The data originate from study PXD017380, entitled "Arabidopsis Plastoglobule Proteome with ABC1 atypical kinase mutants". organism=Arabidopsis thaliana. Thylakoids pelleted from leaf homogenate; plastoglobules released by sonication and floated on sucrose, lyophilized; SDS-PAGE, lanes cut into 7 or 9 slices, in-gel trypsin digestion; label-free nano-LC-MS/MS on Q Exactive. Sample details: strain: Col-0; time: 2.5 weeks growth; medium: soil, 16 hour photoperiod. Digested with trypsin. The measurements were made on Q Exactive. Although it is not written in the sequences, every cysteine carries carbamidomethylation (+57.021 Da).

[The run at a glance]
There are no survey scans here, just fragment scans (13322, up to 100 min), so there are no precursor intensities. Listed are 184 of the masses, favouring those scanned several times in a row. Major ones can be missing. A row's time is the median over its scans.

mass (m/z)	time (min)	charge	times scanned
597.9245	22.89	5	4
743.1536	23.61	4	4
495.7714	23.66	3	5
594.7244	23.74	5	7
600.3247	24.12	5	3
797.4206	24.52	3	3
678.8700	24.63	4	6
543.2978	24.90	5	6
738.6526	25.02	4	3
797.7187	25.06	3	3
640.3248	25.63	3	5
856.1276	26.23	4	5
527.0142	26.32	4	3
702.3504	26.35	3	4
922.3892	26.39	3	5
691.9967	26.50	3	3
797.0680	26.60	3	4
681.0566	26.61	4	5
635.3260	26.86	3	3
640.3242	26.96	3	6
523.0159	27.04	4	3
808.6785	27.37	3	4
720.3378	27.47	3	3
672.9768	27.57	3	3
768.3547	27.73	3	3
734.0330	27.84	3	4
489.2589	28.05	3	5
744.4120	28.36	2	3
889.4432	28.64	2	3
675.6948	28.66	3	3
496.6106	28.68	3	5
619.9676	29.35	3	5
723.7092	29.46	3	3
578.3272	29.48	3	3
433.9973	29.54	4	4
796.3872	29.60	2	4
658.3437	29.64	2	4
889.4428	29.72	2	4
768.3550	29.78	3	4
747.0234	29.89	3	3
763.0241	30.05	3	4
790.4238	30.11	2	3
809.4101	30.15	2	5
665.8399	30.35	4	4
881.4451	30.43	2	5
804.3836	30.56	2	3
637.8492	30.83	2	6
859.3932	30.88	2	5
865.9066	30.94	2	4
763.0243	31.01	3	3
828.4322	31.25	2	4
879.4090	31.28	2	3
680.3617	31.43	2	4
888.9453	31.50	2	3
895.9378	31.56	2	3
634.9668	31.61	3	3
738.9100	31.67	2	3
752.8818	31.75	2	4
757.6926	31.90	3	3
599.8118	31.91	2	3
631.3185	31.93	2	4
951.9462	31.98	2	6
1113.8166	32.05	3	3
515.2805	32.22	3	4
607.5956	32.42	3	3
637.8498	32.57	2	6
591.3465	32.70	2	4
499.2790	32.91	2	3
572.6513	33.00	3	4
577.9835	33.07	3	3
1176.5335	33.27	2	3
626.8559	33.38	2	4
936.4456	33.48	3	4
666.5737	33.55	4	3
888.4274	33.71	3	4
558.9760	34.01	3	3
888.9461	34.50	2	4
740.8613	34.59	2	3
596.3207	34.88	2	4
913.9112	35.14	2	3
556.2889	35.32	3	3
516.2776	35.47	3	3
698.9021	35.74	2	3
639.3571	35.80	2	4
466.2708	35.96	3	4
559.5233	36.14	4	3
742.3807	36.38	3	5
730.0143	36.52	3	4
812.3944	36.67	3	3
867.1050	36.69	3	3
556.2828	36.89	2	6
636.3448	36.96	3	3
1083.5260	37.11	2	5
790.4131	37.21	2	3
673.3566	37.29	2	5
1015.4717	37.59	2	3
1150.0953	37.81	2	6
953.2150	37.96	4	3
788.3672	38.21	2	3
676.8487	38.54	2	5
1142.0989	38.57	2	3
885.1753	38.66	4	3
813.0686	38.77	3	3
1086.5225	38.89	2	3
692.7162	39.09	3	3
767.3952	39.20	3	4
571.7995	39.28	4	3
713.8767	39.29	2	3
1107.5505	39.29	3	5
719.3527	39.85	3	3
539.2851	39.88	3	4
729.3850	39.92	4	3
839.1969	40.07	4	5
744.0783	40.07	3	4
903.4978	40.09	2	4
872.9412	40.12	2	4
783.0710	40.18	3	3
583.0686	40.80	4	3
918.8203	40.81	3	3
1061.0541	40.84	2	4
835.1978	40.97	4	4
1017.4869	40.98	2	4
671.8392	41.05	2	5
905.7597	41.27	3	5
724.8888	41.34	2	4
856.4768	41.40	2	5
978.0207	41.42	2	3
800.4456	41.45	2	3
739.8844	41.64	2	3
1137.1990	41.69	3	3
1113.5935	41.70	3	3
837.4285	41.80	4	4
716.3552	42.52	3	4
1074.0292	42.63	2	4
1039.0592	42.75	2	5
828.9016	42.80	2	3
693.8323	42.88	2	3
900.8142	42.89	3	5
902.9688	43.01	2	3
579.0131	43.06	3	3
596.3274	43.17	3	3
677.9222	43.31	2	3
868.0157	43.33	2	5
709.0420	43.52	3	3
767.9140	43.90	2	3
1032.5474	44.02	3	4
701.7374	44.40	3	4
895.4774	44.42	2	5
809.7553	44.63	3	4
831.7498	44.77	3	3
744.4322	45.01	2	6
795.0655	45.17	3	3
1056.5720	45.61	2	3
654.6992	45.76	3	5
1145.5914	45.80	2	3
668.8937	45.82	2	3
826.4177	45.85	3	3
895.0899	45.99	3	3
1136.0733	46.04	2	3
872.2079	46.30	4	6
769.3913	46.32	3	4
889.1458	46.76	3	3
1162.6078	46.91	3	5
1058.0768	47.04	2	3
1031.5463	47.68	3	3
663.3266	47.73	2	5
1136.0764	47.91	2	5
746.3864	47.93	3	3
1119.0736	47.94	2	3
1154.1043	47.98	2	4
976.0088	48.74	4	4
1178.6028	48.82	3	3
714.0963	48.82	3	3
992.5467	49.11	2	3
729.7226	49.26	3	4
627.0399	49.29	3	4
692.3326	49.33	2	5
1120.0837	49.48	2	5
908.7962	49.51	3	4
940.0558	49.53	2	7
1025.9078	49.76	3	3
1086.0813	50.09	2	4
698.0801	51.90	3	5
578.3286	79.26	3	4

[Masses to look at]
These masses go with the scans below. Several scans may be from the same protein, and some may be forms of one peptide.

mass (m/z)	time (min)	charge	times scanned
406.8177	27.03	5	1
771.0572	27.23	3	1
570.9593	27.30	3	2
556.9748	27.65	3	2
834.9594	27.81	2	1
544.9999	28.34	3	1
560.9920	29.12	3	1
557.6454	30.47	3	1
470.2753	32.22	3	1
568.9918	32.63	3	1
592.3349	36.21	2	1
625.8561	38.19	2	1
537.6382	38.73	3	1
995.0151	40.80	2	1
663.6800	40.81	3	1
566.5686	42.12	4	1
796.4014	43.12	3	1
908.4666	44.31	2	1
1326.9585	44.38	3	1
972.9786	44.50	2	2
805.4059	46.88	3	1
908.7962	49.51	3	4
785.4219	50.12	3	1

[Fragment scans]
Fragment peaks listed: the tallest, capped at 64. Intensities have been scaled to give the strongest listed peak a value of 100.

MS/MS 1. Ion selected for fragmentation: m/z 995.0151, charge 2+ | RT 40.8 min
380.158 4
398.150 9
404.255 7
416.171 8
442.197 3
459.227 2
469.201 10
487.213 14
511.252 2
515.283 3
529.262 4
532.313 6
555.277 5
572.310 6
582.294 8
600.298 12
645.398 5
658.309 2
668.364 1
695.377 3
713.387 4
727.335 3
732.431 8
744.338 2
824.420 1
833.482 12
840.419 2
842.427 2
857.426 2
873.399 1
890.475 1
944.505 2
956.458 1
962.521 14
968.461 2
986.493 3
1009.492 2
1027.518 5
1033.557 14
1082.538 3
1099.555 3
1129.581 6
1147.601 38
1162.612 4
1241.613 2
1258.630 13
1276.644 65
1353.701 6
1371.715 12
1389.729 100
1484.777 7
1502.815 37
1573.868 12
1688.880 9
Annotated peaks: y13 at 1389.729 | y12 at 1276.644 | y11 at 1147.601 | y14 at 1502.815 | y9 at 962.521 | y10 at 1033.557 | b6 at 487.213 | y12-H2O at 1258.630 | y8 at 833.482 | y15 at 1573.868 | b7 at 600.298 | y13-H2O at 1371.715 | b6-H2O at 469.201 | y16 at 1688.880 | y7 at 732.431 | b7-H2O at 582.294 | y4 at 404.255 | a7 at 572.310 | y5 at 532.313 | y11-H2O at 1129.581 | y6 at 645.398 | b11 at 1027.518 | b8 at 713.387 | y5-NH3 at 515.283 | parent-NH3 2+ at 986.493 | y13 2+ at 695.377 | b9 at 842.427 | y9-H2O at 944.505 | b11-H2O at 1009.492 | b10 at 956.458 | b9-H2O at 824.420
Putative peptide: AGATDAILENAETSLQLGSK
How sure: high, 99%
Close rivals: none

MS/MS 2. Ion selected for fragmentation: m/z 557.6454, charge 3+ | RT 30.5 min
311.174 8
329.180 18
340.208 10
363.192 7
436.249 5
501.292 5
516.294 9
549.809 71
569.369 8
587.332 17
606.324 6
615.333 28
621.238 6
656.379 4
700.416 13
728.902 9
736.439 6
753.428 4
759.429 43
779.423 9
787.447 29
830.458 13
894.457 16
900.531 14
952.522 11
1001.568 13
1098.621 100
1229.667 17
Annotated peaks: y11 at 1098.621 | y11 2+ at 549.809 | y7 at 759.429 | y12 2+ at 615.333 | b3 at 329.180 | y12 at 1229.667 | y10 at 1001.568 | y14 2+ at 728.902 | y15 2+ at 779.423 | b3-H2O at 311.174 | y3 at 363.192 | y12-H2O 2+ at 606.324 | y10 2+ at 501.292
Putative peptide: LTNIMPGGKPISVTDK
How sure: high, 99%
Close rivals: none

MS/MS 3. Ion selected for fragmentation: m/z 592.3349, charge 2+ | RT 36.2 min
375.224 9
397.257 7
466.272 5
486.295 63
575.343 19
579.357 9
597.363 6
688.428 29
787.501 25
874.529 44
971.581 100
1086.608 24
Annotated peaks: y9 at 971.581 | y9 2+ at 486.295 | y8 at 874.529 | y6 at 688.428 | y7 at 787.501 | y10 at 1086.608 | y5 at 575.343 | y3 at 375.224 | internal-PSVLSI at 597.363
Putative peptide: PDPSVLSIVEK
How sure: high, 99%
Close rivals: none

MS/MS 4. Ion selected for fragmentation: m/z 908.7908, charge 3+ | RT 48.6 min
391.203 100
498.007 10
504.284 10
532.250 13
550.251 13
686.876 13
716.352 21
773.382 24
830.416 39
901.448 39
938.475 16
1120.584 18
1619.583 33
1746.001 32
Annotated peaks: y3 at 391.203 | y8 at 830.416 | y9 at 901.448 | y7 at 773.382 | y6 at 716.352 | b8 at 938.475 | b5 at 550.251 | b5-H2O at 532.250 | y4 at 504.284
Putative peptide: ISYADLFQLASATAIEEAGGPDIPM(ox)K
How sure: medium, 80%
Close rivals: ISYADLFQLASATAIEEAGGPDIP(ox)MK - very low, 5%

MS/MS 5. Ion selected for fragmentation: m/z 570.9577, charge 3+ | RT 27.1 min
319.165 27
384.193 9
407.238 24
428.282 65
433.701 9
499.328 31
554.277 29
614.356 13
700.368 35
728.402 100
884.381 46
Annotated peaks: y7 at 728.402 | y4 at 428.282 | b9 at 884.381 | y5 at 499.328 | b5 at 554.277 | b6-H2O 2+ at 319.165 | b4 at 407.238 | y6 at 614.356 | b9-H2O 2+ at 433.701
Putative peptide: HIVGM(ox)TGDGVNDAPALK
How sure: fairly high, 90%
Close rivals: none

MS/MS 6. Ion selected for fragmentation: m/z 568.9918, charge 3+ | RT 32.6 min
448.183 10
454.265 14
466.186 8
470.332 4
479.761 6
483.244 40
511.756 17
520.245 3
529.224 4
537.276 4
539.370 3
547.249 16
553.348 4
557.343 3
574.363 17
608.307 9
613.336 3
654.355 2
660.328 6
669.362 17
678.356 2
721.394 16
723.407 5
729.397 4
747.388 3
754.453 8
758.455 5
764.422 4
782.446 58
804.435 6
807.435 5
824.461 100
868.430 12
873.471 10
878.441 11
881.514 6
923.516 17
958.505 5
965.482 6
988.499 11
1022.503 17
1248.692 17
Annotated peaks: y7 at 824.461 | b7 at 782.446 | b6 at 669.362 | y8 at 923.516 | y11 at 1248.692 | y5 at 574.363 | a7 at 754.453 | b8 at 881.514 | y7-NH3 at 807.435
Putative peptide: SQLKPDLVSYNTVIK
How sure: fairly high, 90%
Close rivals: none

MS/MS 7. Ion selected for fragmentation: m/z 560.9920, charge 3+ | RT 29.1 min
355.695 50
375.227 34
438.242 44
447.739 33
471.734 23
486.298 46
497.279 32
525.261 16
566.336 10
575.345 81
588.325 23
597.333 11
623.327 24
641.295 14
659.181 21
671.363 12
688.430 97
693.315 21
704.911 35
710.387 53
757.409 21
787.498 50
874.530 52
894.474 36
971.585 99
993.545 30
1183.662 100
Against scan 3, this peptide measures about 497.30 Da heavier. Recurring here: that scan's y3, y5, y6, y7, y8, y9 and y9 2+.
Annotated peaks: y11 at 1183.662 | y9 at 971.585 | y6 at 688.430 | y5 at 575.345 | b7 at 710.387 | y8 at 874.530 | y7 at 787.498 | b7 2+ at 355.695 | y9 2+ at 486.298 | b9 at 894.474 | y13 2+ at 704.911 | y3 at 375.227 | b9 2+ at 447.739 | b10 2+ at 497.279 | b10 at 993.545 | b12-H2O 2+ at 588.325 | b12 2+ at 597.333
Putative peptide: GSKPKPDPSVLSIVEK
How sure: high, 99%
Close rivals: none

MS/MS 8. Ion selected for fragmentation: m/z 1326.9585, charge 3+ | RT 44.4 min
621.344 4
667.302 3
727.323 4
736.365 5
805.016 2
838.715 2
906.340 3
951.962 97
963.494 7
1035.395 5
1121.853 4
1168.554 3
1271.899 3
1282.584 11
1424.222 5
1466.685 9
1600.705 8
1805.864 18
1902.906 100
Annotated peaks: y18 at 1902.906 | y18 2+ at 951.962 | y17 at 1805.864 | y14 at 1466.685 | y9 at 963.494 | b11 at 1035.395 | y7 at 736.365 | y6 at 621.344 | b10 at 906.340
Putative peptide: ASDSNSDSAAEILQETAGLSQPPEIDDSSVNIDNGFVGK at M+1
How sure: low, 60%
Close rivals: other - low, 40%

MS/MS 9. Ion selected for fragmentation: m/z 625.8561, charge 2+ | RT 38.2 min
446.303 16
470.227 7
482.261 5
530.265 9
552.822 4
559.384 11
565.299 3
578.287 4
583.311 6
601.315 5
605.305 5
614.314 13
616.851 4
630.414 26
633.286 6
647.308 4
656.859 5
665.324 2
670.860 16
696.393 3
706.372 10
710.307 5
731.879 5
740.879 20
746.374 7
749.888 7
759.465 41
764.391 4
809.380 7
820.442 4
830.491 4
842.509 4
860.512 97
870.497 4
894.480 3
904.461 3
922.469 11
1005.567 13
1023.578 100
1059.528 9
Annotated peaks: y9 at 1023.578 | y8 at 860.512 | y7 at 759.465 | y4 at 446.303 | y9-H2O at 1005.567 | y5 at 559.384 | y10-H2O 2+ at 552.822 | y8-H2O at 842.509 | parent-H2O 2+ at 616.851
Putative peptide: AGVYTEALSVLK
How sure: high, 99%
Close rivals: none

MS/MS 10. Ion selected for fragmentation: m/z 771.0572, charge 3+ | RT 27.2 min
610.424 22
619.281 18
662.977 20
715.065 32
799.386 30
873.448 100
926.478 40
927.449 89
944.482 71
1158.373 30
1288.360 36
Annotated peaks: y8 at 873.448 | b8 at 927.449 | y9 at 944.482 | y9-H2O at 926.478 | b7 at 799.386 | b11-NH3 2+ at 619.281
Putative peptide: SPEKEEVQPETLATPTQSPSR
How sure: low, 60%
Close rivals: other - low, 40%

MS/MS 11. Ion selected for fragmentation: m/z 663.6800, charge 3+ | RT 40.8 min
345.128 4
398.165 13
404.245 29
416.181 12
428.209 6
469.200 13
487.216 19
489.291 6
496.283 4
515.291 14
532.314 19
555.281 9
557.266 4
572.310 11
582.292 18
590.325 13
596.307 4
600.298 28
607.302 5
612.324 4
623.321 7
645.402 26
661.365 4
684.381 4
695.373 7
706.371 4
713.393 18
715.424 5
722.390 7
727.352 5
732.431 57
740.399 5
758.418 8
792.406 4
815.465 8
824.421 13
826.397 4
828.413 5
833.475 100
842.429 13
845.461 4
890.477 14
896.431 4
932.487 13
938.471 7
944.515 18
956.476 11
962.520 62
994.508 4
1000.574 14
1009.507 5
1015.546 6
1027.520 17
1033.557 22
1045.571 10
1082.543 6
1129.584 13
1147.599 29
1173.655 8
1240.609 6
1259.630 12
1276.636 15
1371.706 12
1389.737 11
Same neutral mass as scan 1, at another charge and at about the same time. Shared peaks include scan 1's y7, y8, y9, y10, y11, y12, y13 and y13 2+.
Annotated peaks: y8 at 833.475 | y9 at 962.520 | y7 at 732.431 | y4 at 404.245 | y11 at 1147.599 | b7 at 600.298 | y6 at 645.402 | y10 at 1033.557 | b6 at 487.216 | y5 at 532.314 | y9-H2O at 944.515 | b8 at 713.393 | b7-H2O at 582.292 | b11 at 1027.520 | y12 at 1276.636 | y5-NH3 at 515.291 | b6-H2O at 469.200 | b5-H2O at 398.165 | b9-H2O at 824.421 | y11-H2O at 1129.584 | b9 at 842.429 | y12-NH3 at 1259.630 | y13-H2O at 1371.706 | b5 at 416.181 | b10 at 956.476 | a7 at 572.310 | y13 at 1389.737 | y8-H2O at 815.465 | b10-H2O at 938.471 | y13 2+ at 695.373 | y10-H2O at 1015.546 | b11-H2O at 1009.507
Putative peptide: AGATDAILENAETSLQLGSK
How sure: high, 99%
Close rivals: none

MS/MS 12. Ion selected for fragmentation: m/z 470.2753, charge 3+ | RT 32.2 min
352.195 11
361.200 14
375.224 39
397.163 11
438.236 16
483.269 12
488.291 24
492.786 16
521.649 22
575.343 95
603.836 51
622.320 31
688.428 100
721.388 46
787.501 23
Compared with scan 3, this peptide measures about 225.15 Da heavier. The peaks in common include that scan's y3, y5, y6 and y7.
Annotated peaks: y6 at 688.428 | y5 at 575.343 | b7 at 721.388 | y3 at 375.224 | b6 at 622.320 | y7 at 787.501 | b4 at 438.236 | b7 2+ at 361.200 | b7-H2O 2+ at 352.195
Putative peptide: PKPDPSVLSIVEK
How sure: fairly high, 90%
Close rivals: none

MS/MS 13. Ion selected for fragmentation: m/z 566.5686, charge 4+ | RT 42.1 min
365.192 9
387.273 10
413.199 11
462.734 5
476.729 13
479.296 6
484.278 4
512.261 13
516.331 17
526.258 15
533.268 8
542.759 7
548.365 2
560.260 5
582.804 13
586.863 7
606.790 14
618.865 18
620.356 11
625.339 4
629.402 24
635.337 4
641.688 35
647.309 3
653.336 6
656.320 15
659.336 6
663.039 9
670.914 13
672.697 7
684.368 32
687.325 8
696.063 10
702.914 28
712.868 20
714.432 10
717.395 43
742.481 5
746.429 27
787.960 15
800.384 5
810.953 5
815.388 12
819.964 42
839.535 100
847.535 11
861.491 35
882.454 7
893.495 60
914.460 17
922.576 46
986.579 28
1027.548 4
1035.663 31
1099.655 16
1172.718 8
Annotated peaks: y7 at 839.535 | y15 2+ at 893.495 | y8-CH4SO at 922.576 | y19 3+ at 717.395 | y14 2+ at 819.964 | y15-CH4SO 2+ at 861.491 | y16 3+ at 641.688 | y18 3+ at 684.368 | y9-CH4SO at 1035.663 | y8 at 986.579 | y12 2+ at 702.914 | y13 2+ at 746.429 | y5 at 629.402 | b13 2+ at 712.868 | y10 2+ at 618.865 | y9 at 1099.655 | y14-CH4SO 2+ at 787.960 | y12-CH4SO 2+ at 670.914 | b11 2+ at 582.804 | internal-GAHF at 413.199 | y3 at 387.273 | internal-VGAH at 365.192 | y10-CH4SO at 1172.718 | y10-CH4SO 2+ at 586.863 | y14-H2O 2+ at 810.953 | y6 at 742.481 | b6 at 625.339 | b10 at 1027.548
Putative peptide: IVGAHFFSPAHLM(ox)PLLEIVR
How sure: medium, 75%
Close rivals: IVGAHFFSPAHIM(ox)PLLEIVR - very low, 20%

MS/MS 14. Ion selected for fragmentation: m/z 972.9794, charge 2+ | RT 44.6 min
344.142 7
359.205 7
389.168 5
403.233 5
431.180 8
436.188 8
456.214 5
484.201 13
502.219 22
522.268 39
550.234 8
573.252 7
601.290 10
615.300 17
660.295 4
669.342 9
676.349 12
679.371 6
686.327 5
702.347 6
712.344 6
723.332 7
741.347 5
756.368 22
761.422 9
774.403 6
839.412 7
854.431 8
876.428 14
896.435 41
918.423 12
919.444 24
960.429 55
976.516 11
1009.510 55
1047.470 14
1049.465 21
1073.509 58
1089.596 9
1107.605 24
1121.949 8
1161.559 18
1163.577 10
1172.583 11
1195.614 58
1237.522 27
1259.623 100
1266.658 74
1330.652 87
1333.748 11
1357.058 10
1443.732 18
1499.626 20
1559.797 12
Annotated peaks: y11 at 1259.623 | y12 at 1330.652 | y12-CH4SO at 1266.658 | y9 at 1073.509 | y11-CH4SO at 1195.614 | y8 at 960.429 | y9-CH4SO at 1009.510 | y8-CH4SO at 896.435 | y4 at 522.268 | b5 at 502.219 | y6 at 756.368 | y13 at 1443.732 | b6 at 615.300 | b5-H2O at 484.201 | y10 at 1172.583 | y5 at 669.342 | internal-SDLD at 431.180 | b9-H2O at 854.431 | y7-CH4SO at 839.412 | b7 at 686.327
Putative peptide: ASDLDIASVLGM(ox)SFPSYR
How sure: high, 99%
Close rivals: none

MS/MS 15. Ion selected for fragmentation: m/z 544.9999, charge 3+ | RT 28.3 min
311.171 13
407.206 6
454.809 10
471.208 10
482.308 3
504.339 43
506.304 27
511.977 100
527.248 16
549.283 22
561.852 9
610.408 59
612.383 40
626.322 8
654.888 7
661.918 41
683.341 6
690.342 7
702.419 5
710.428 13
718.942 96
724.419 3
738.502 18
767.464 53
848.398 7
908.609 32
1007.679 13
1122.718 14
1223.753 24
Annotated peaks: y14 3+ at 511.977 | y13 2+ at 718.942 | y5 at 610.408 | y14 2+ at 767.464 | y9 2+ at 504.339 | y12 2+ at 661.918 | y11 2+ at 612.383 | y8 at 908.609 | y11 at 1223.753 | y6 at 738.502 | internal-PNVTD at 527.248 | y10 at 1122.718 | y9 at 1007.679 | b3 at 311.171 | y13-NH3 2+ at 710.428 | y8 2+ at 454.809 | y10 2+ at 561.852 | b6 at 626.322
Putative peptide: VPNVTDVGLKPRPIK
How sure: high, 99%
Close rivals: none

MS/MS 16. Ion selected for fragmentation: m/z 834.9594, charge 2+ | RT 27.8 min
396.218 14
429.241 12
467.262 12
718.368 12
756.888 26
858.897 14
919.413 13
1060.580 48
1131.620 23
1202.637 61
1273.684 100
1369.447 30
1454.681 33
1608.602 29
Annotated peaks: y13 at 1273.684 | y12 at 1202.637 | y10 at 1060.580 | y11 at 1131.620 | b4 at 396.218 | b5 at 467.262
Putative peptide: NPALAAASTANSIRPSK
How sure: fairly high, 90%
Close rivals: none

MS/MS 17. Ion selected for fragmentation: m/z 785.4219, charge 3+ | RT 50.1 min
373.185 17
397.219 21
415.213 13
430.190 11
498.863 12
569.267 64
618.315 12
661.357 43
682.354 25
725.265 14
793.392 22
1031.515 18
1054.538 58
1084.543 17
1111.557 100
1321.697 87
Annotated peaks: y11 at 1111.557 | y13 at 1321.697 | y6 at 569.267 | y10 at 1054.538 | y13 2+ at 661.357 | y7 at 682.354 | y8-NH3 at 793.392 | y4 at 397.219 | b4 at 415.213
Putative peptide: IDSVITSFGLPLGPFQLGDLAGH
How sure: fairly high, 90%
Close rivals: none

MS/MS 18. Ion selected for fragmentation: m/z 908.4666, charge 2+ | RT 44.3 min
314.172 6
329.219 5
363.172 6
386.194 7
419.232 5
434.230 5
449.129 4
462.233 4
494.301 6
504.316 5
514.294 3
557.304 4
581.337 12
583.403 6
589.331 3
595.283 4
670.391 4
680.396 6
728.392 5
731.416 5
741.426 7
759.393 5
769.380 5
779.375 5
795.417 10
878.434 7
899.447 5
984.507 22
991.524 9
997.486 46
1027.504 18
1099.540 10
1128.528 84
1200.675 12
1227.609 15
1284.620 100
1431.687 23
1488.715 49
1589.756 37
Annotated peaks: y12 at 1284.620 | y10 at 1128.528 | y14 at 1488.715 | y9 at 997.486 | y15 at 1589.756 | y13 at 1431.687 | y11 at 1227.609 | y5 at 581.337 | y7 at 795.417 | y6 at 680.396 | y4 at 494.301 | parent-H2O 2+ at 899.447 | internal-LTGF at 419.232 | y3-H2O at 329.219 | b7-H2O at 670.391 | b6 at 589.331 | b5-H2O at 514.294
Putative peptide: LLTGFGVMSDDVSFLSK
How sure: high, 99%
Close rivals: none

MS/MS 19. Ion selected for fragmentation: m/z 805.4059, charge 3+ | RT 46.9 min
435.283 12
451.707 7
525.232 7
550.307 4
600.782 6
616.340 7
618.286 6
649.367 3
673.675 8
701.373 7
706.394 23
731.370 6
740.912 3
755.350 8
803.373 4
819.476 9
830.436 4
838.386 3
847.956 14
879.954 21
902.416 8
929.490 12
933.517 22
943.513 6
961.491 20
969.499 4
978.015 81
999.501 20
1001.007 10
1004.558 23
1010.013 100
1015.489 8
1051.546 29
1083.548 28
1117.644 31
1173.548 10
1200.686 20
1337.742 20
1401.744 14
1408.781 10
Annotated peaks: y18 2+ at 1010.013 | y18-CH4SO 2+ at 978.015 | y10 at 1117.644 | y19-CH4SO 2+ at 1051.546 | y19 2+ at 1083.548 | y9 at 1004.558 | y6 at 706.394 | y8 at 933.517 | y16 2+ at 879.954 | y17 2+ at 961.491 | y11-CH4SO at 1200.686 | y12-CH4SO at 1337.742 | y16-CH4SO 2+ at 847.956 | y12 at 1401.744 | y17-CH4SO 2+ at 929.490 | y13-CH4SO at 1408.781 | y18-H2O 2+ at 1001.007 | y7 at 819.476 | y18 3+ at 673.675 | y12 2+ at 701.373 | y4 at 550.307 | y5 at 649.367
Putative peptide: TFFPYSQAAHM(ox)LANLGVDLFR
How sure: high, 99%
Close rivals: none

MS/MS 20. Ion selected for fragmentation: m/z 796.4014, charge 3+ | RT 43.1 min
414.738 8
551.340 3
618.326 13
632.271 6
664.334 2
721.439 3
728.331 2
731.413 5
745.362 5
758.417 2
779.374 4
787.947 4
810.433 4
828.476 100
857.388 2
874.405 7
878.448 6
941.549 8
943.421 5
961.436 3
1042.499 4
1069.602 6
Annotated peaks: y8 at 828.476 | y6 at 618.326 | y8 2+ at 414.738 | y9 at 941.549 | b8 at 874.405 | b6 at 632.271 | y16 2+ at 878.448 | y10 at 1069.602 | b7 at 745.362 | y7 at 731.413 | b9-H2O at 943.421 | b10-H2O at 1042.499 | b9 at 961.436 | b8-NH3 at 857.388 | b7-NH3 at 728.331
Putative peptide: NAM(ox)EGLLESVEEQIPIGSAEVR
How sure: fairly high, 90%
Close rivals: none

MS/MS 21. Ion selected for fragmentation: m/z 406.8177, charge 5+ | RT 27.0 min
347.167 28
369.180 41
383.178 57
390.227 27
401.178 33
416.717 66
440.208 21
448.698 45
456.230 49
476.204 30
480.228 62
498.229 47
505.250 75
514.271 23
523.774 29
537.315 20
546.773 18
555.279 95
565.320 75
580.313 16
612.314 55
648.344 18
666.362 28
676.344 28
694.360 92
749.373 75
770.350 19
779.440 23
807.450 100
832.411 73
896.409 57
Annotated peaks: b7 at 807.450 | y5 at 555.279 | y7 at 749.373 | y9 2+ at 505.250 | y8-CH4SO at 832.411 | y8 at 896.409 | y11 2+ at 612.314 | internal-EDRP at 498.229 | y8 2+ at 448.698 | internal-EDR at 401.178 | a7 at 779.440 | b4 at 514.271 | y10-H2O 2+ at 546.773 | y11-CH4SO 2+ at 580.313
Putative peptide: LEDRPPVITIM(ox)GHVDHGK
How sure: fairly high, 90%
Close rivals: none

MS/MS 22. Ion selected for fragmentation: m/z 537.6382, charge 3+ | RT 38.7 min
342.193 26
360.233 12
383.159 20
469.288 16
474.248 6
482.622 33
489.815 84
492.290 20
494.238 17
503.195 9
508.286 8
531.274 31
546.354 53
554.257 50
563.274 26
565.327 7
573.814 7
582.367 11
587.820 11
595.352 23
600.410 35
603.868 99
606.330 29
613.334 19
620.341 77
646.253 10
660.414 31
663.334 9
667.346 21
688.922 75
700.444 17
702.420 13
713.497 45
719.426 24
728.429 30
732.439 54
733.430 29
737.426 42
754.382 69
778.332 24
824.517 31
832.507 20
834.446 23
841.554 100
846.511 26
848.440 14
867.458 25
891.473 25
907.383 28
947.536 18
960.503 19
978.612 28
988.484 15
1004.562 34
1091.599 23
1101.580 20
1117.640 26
Annotated peaks: y7 at 841.554 | y10 2+ at 603.868 | y8 2+ at 489.815 | y12 2+ at 688.922 | y13 2+ at 732.439 | y9 2+ at 546.354 | y6 at 713.497 | y5 at 600.410 | y11 2+ at 660.414 | y8 at 978.612 | b10 2+ at 563.274 | y10-NH3 2+ at 595.352 | b12-H2O 2+ at 667.346 | internal-DLHQ at 494.238
Putative peptide: M(ox)SGLDLHQLNIILK
How sure: high, 99%
Close rivals: none

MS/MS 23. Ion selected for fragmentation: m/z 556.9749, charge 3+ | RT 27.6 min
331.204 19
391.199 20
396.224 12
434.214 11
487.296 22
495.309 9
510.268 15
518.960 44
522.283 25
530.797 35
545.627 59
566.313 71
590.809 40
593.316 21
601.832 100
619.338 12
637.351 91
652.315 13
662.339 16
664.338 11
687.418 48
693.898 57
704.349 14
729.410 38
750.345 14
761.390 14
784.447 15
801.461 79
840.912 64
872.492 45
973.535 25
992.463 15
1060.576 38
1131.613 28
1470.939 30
The same neutral mass as scan 16, at another charge and at about the same time. The peaks in common include that scan's b4, y10 and y11.
Annotated peaks: y12 2+ at 601.832 | y13 2+ at 637.351 | y7 at 801.461 | y11 2+ at 566.313 | y14 2+ at 693.898 | y6 at 687.418 | y8 at 872.492 | y16 3+ at 518.960 | y10 at 1060.576 | y15 2+ at 729.410 | y10 2+ at 530.797 | y11 at 1131.613 | y9 at 973.535 | y10-NH3 2+ at 522.283 | y4 at 487.296 | y12-NH3 2+ at 593.316 | y3 at 331.204 | y7-NH3 at 784.447 | b4 at 396.224
Putative peptide: NPALAAASTANSIRPSK
How sure: high, 99%
Close rivals: none

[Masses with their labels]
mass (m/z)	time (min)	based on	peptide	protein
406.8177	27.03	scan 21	LEDRPPVITIM(ox)GHVDHGK	At1g17220
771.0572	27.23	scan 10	SPEKEEVQPETLATPTQSPSR (uncertain)	NUA, if the peptide is right
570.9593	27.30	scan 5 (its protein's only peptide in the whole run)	HIVGM(ox)TGDGVNDAPALK	AHA1 (or a close relative) (rests on one peptide)
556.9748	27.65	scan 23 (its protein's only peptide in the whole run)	NPALAAASTANSIRPSK	hypothetical protein (A0A178W5B6) (rests on one peptide)
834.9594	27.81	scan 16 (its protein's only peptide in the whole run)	NPALAAASTANSIRPSK	hypothetical protein (A0A178W5B6) (rests on one peptide)
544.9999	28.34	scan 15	VPNVTDVGLKPRPIK	AIM1
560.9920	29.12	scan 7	GSKPKPDPSVLSIVEK	AIM1
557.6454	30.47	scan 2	LTNIMPGGKPISVTDK	AIM1
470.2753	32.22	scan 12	PKPDPSVLSIVEK	AIM1
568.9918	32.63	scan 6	SQLKPDLVSYNTVIK	At2g18940
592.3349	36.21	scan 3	PDPSVLSIVEK	AIM1
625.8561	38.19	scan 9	AGVYTEALSVLK	At2g18940
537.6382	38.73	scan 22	M(ox)SGLDLHQLNIILK	At1g17220
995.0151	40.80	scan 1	AGATDAILENAETSLQLGSK	KEA3
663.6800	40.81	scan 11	AGATDAILENAETSLQLGSK	KEA3
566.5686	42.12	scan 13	IVGAHFFSPAHLM(ox)PLLEIVR (I or L uncertain)	AIM1 (or a close relative)
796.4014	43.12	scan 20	NAM(ox)EGLLESVEEQIPIGSAEVR	At1g17220
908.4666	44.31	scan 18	LLTGFGVMSDDVSFLSK	KEA3
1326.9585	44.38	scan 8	ASDSNSDSAAEILQETAGLSQPPEIDDSSVNIDNGFVGK at M+1 (uncertain)	KEA3, if the peptide is right
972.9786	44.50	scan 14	ASDLDIASVLGM(ox)SFPSYR	AIM1
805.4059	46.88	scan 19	TFFPYSQAAHM(ox)LANLGVDLFR	AIM1
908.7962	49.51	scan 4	ISYADLFQLASATAIEEAGGPDIPM(ox)K (site uncertain)	APXT
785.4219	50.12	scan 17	IDSVITSFGLPLGPFQLGDLAGH	AIM1

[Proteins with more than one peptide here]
- Scans 1, 11 and 18: 2 peptides of K(+) efflux antiporter 3, chloroplastic (KEA3, Q9M0Z3). These scans cover residues 642-678 of its 776 residues. Scan 8 may belong here too.
- Scans 2, 3, 7, 12, 13, 14, 15, 17 and 19: 9 peptides of Peroxisomal fatty acid beta-oxidation multifunctional protein AIM1 (AIM1, Q9ZPI6). These scans cover residues 296-310, 442-461, 498-541, 588-603, 607-622 and 648-665 of its 721 residues. 1 of the peptides could also come from a close relative.
- Scans 6 and 9: 2 peptides of Pentatricopeptide repeat-containing protein At2g18940, chloroplastic (At2g18940, O64624). These scans cover residues 329-340 and 695-709 of its 822 residues.
- Scans 20, 21 and 22: 3 peptides of Translation initiation factor IF-2, chloroplastic (At1g17220, Q9SHI1). These scans cover residues 497-514, 803-816 and 902-923 of its 1026 residues.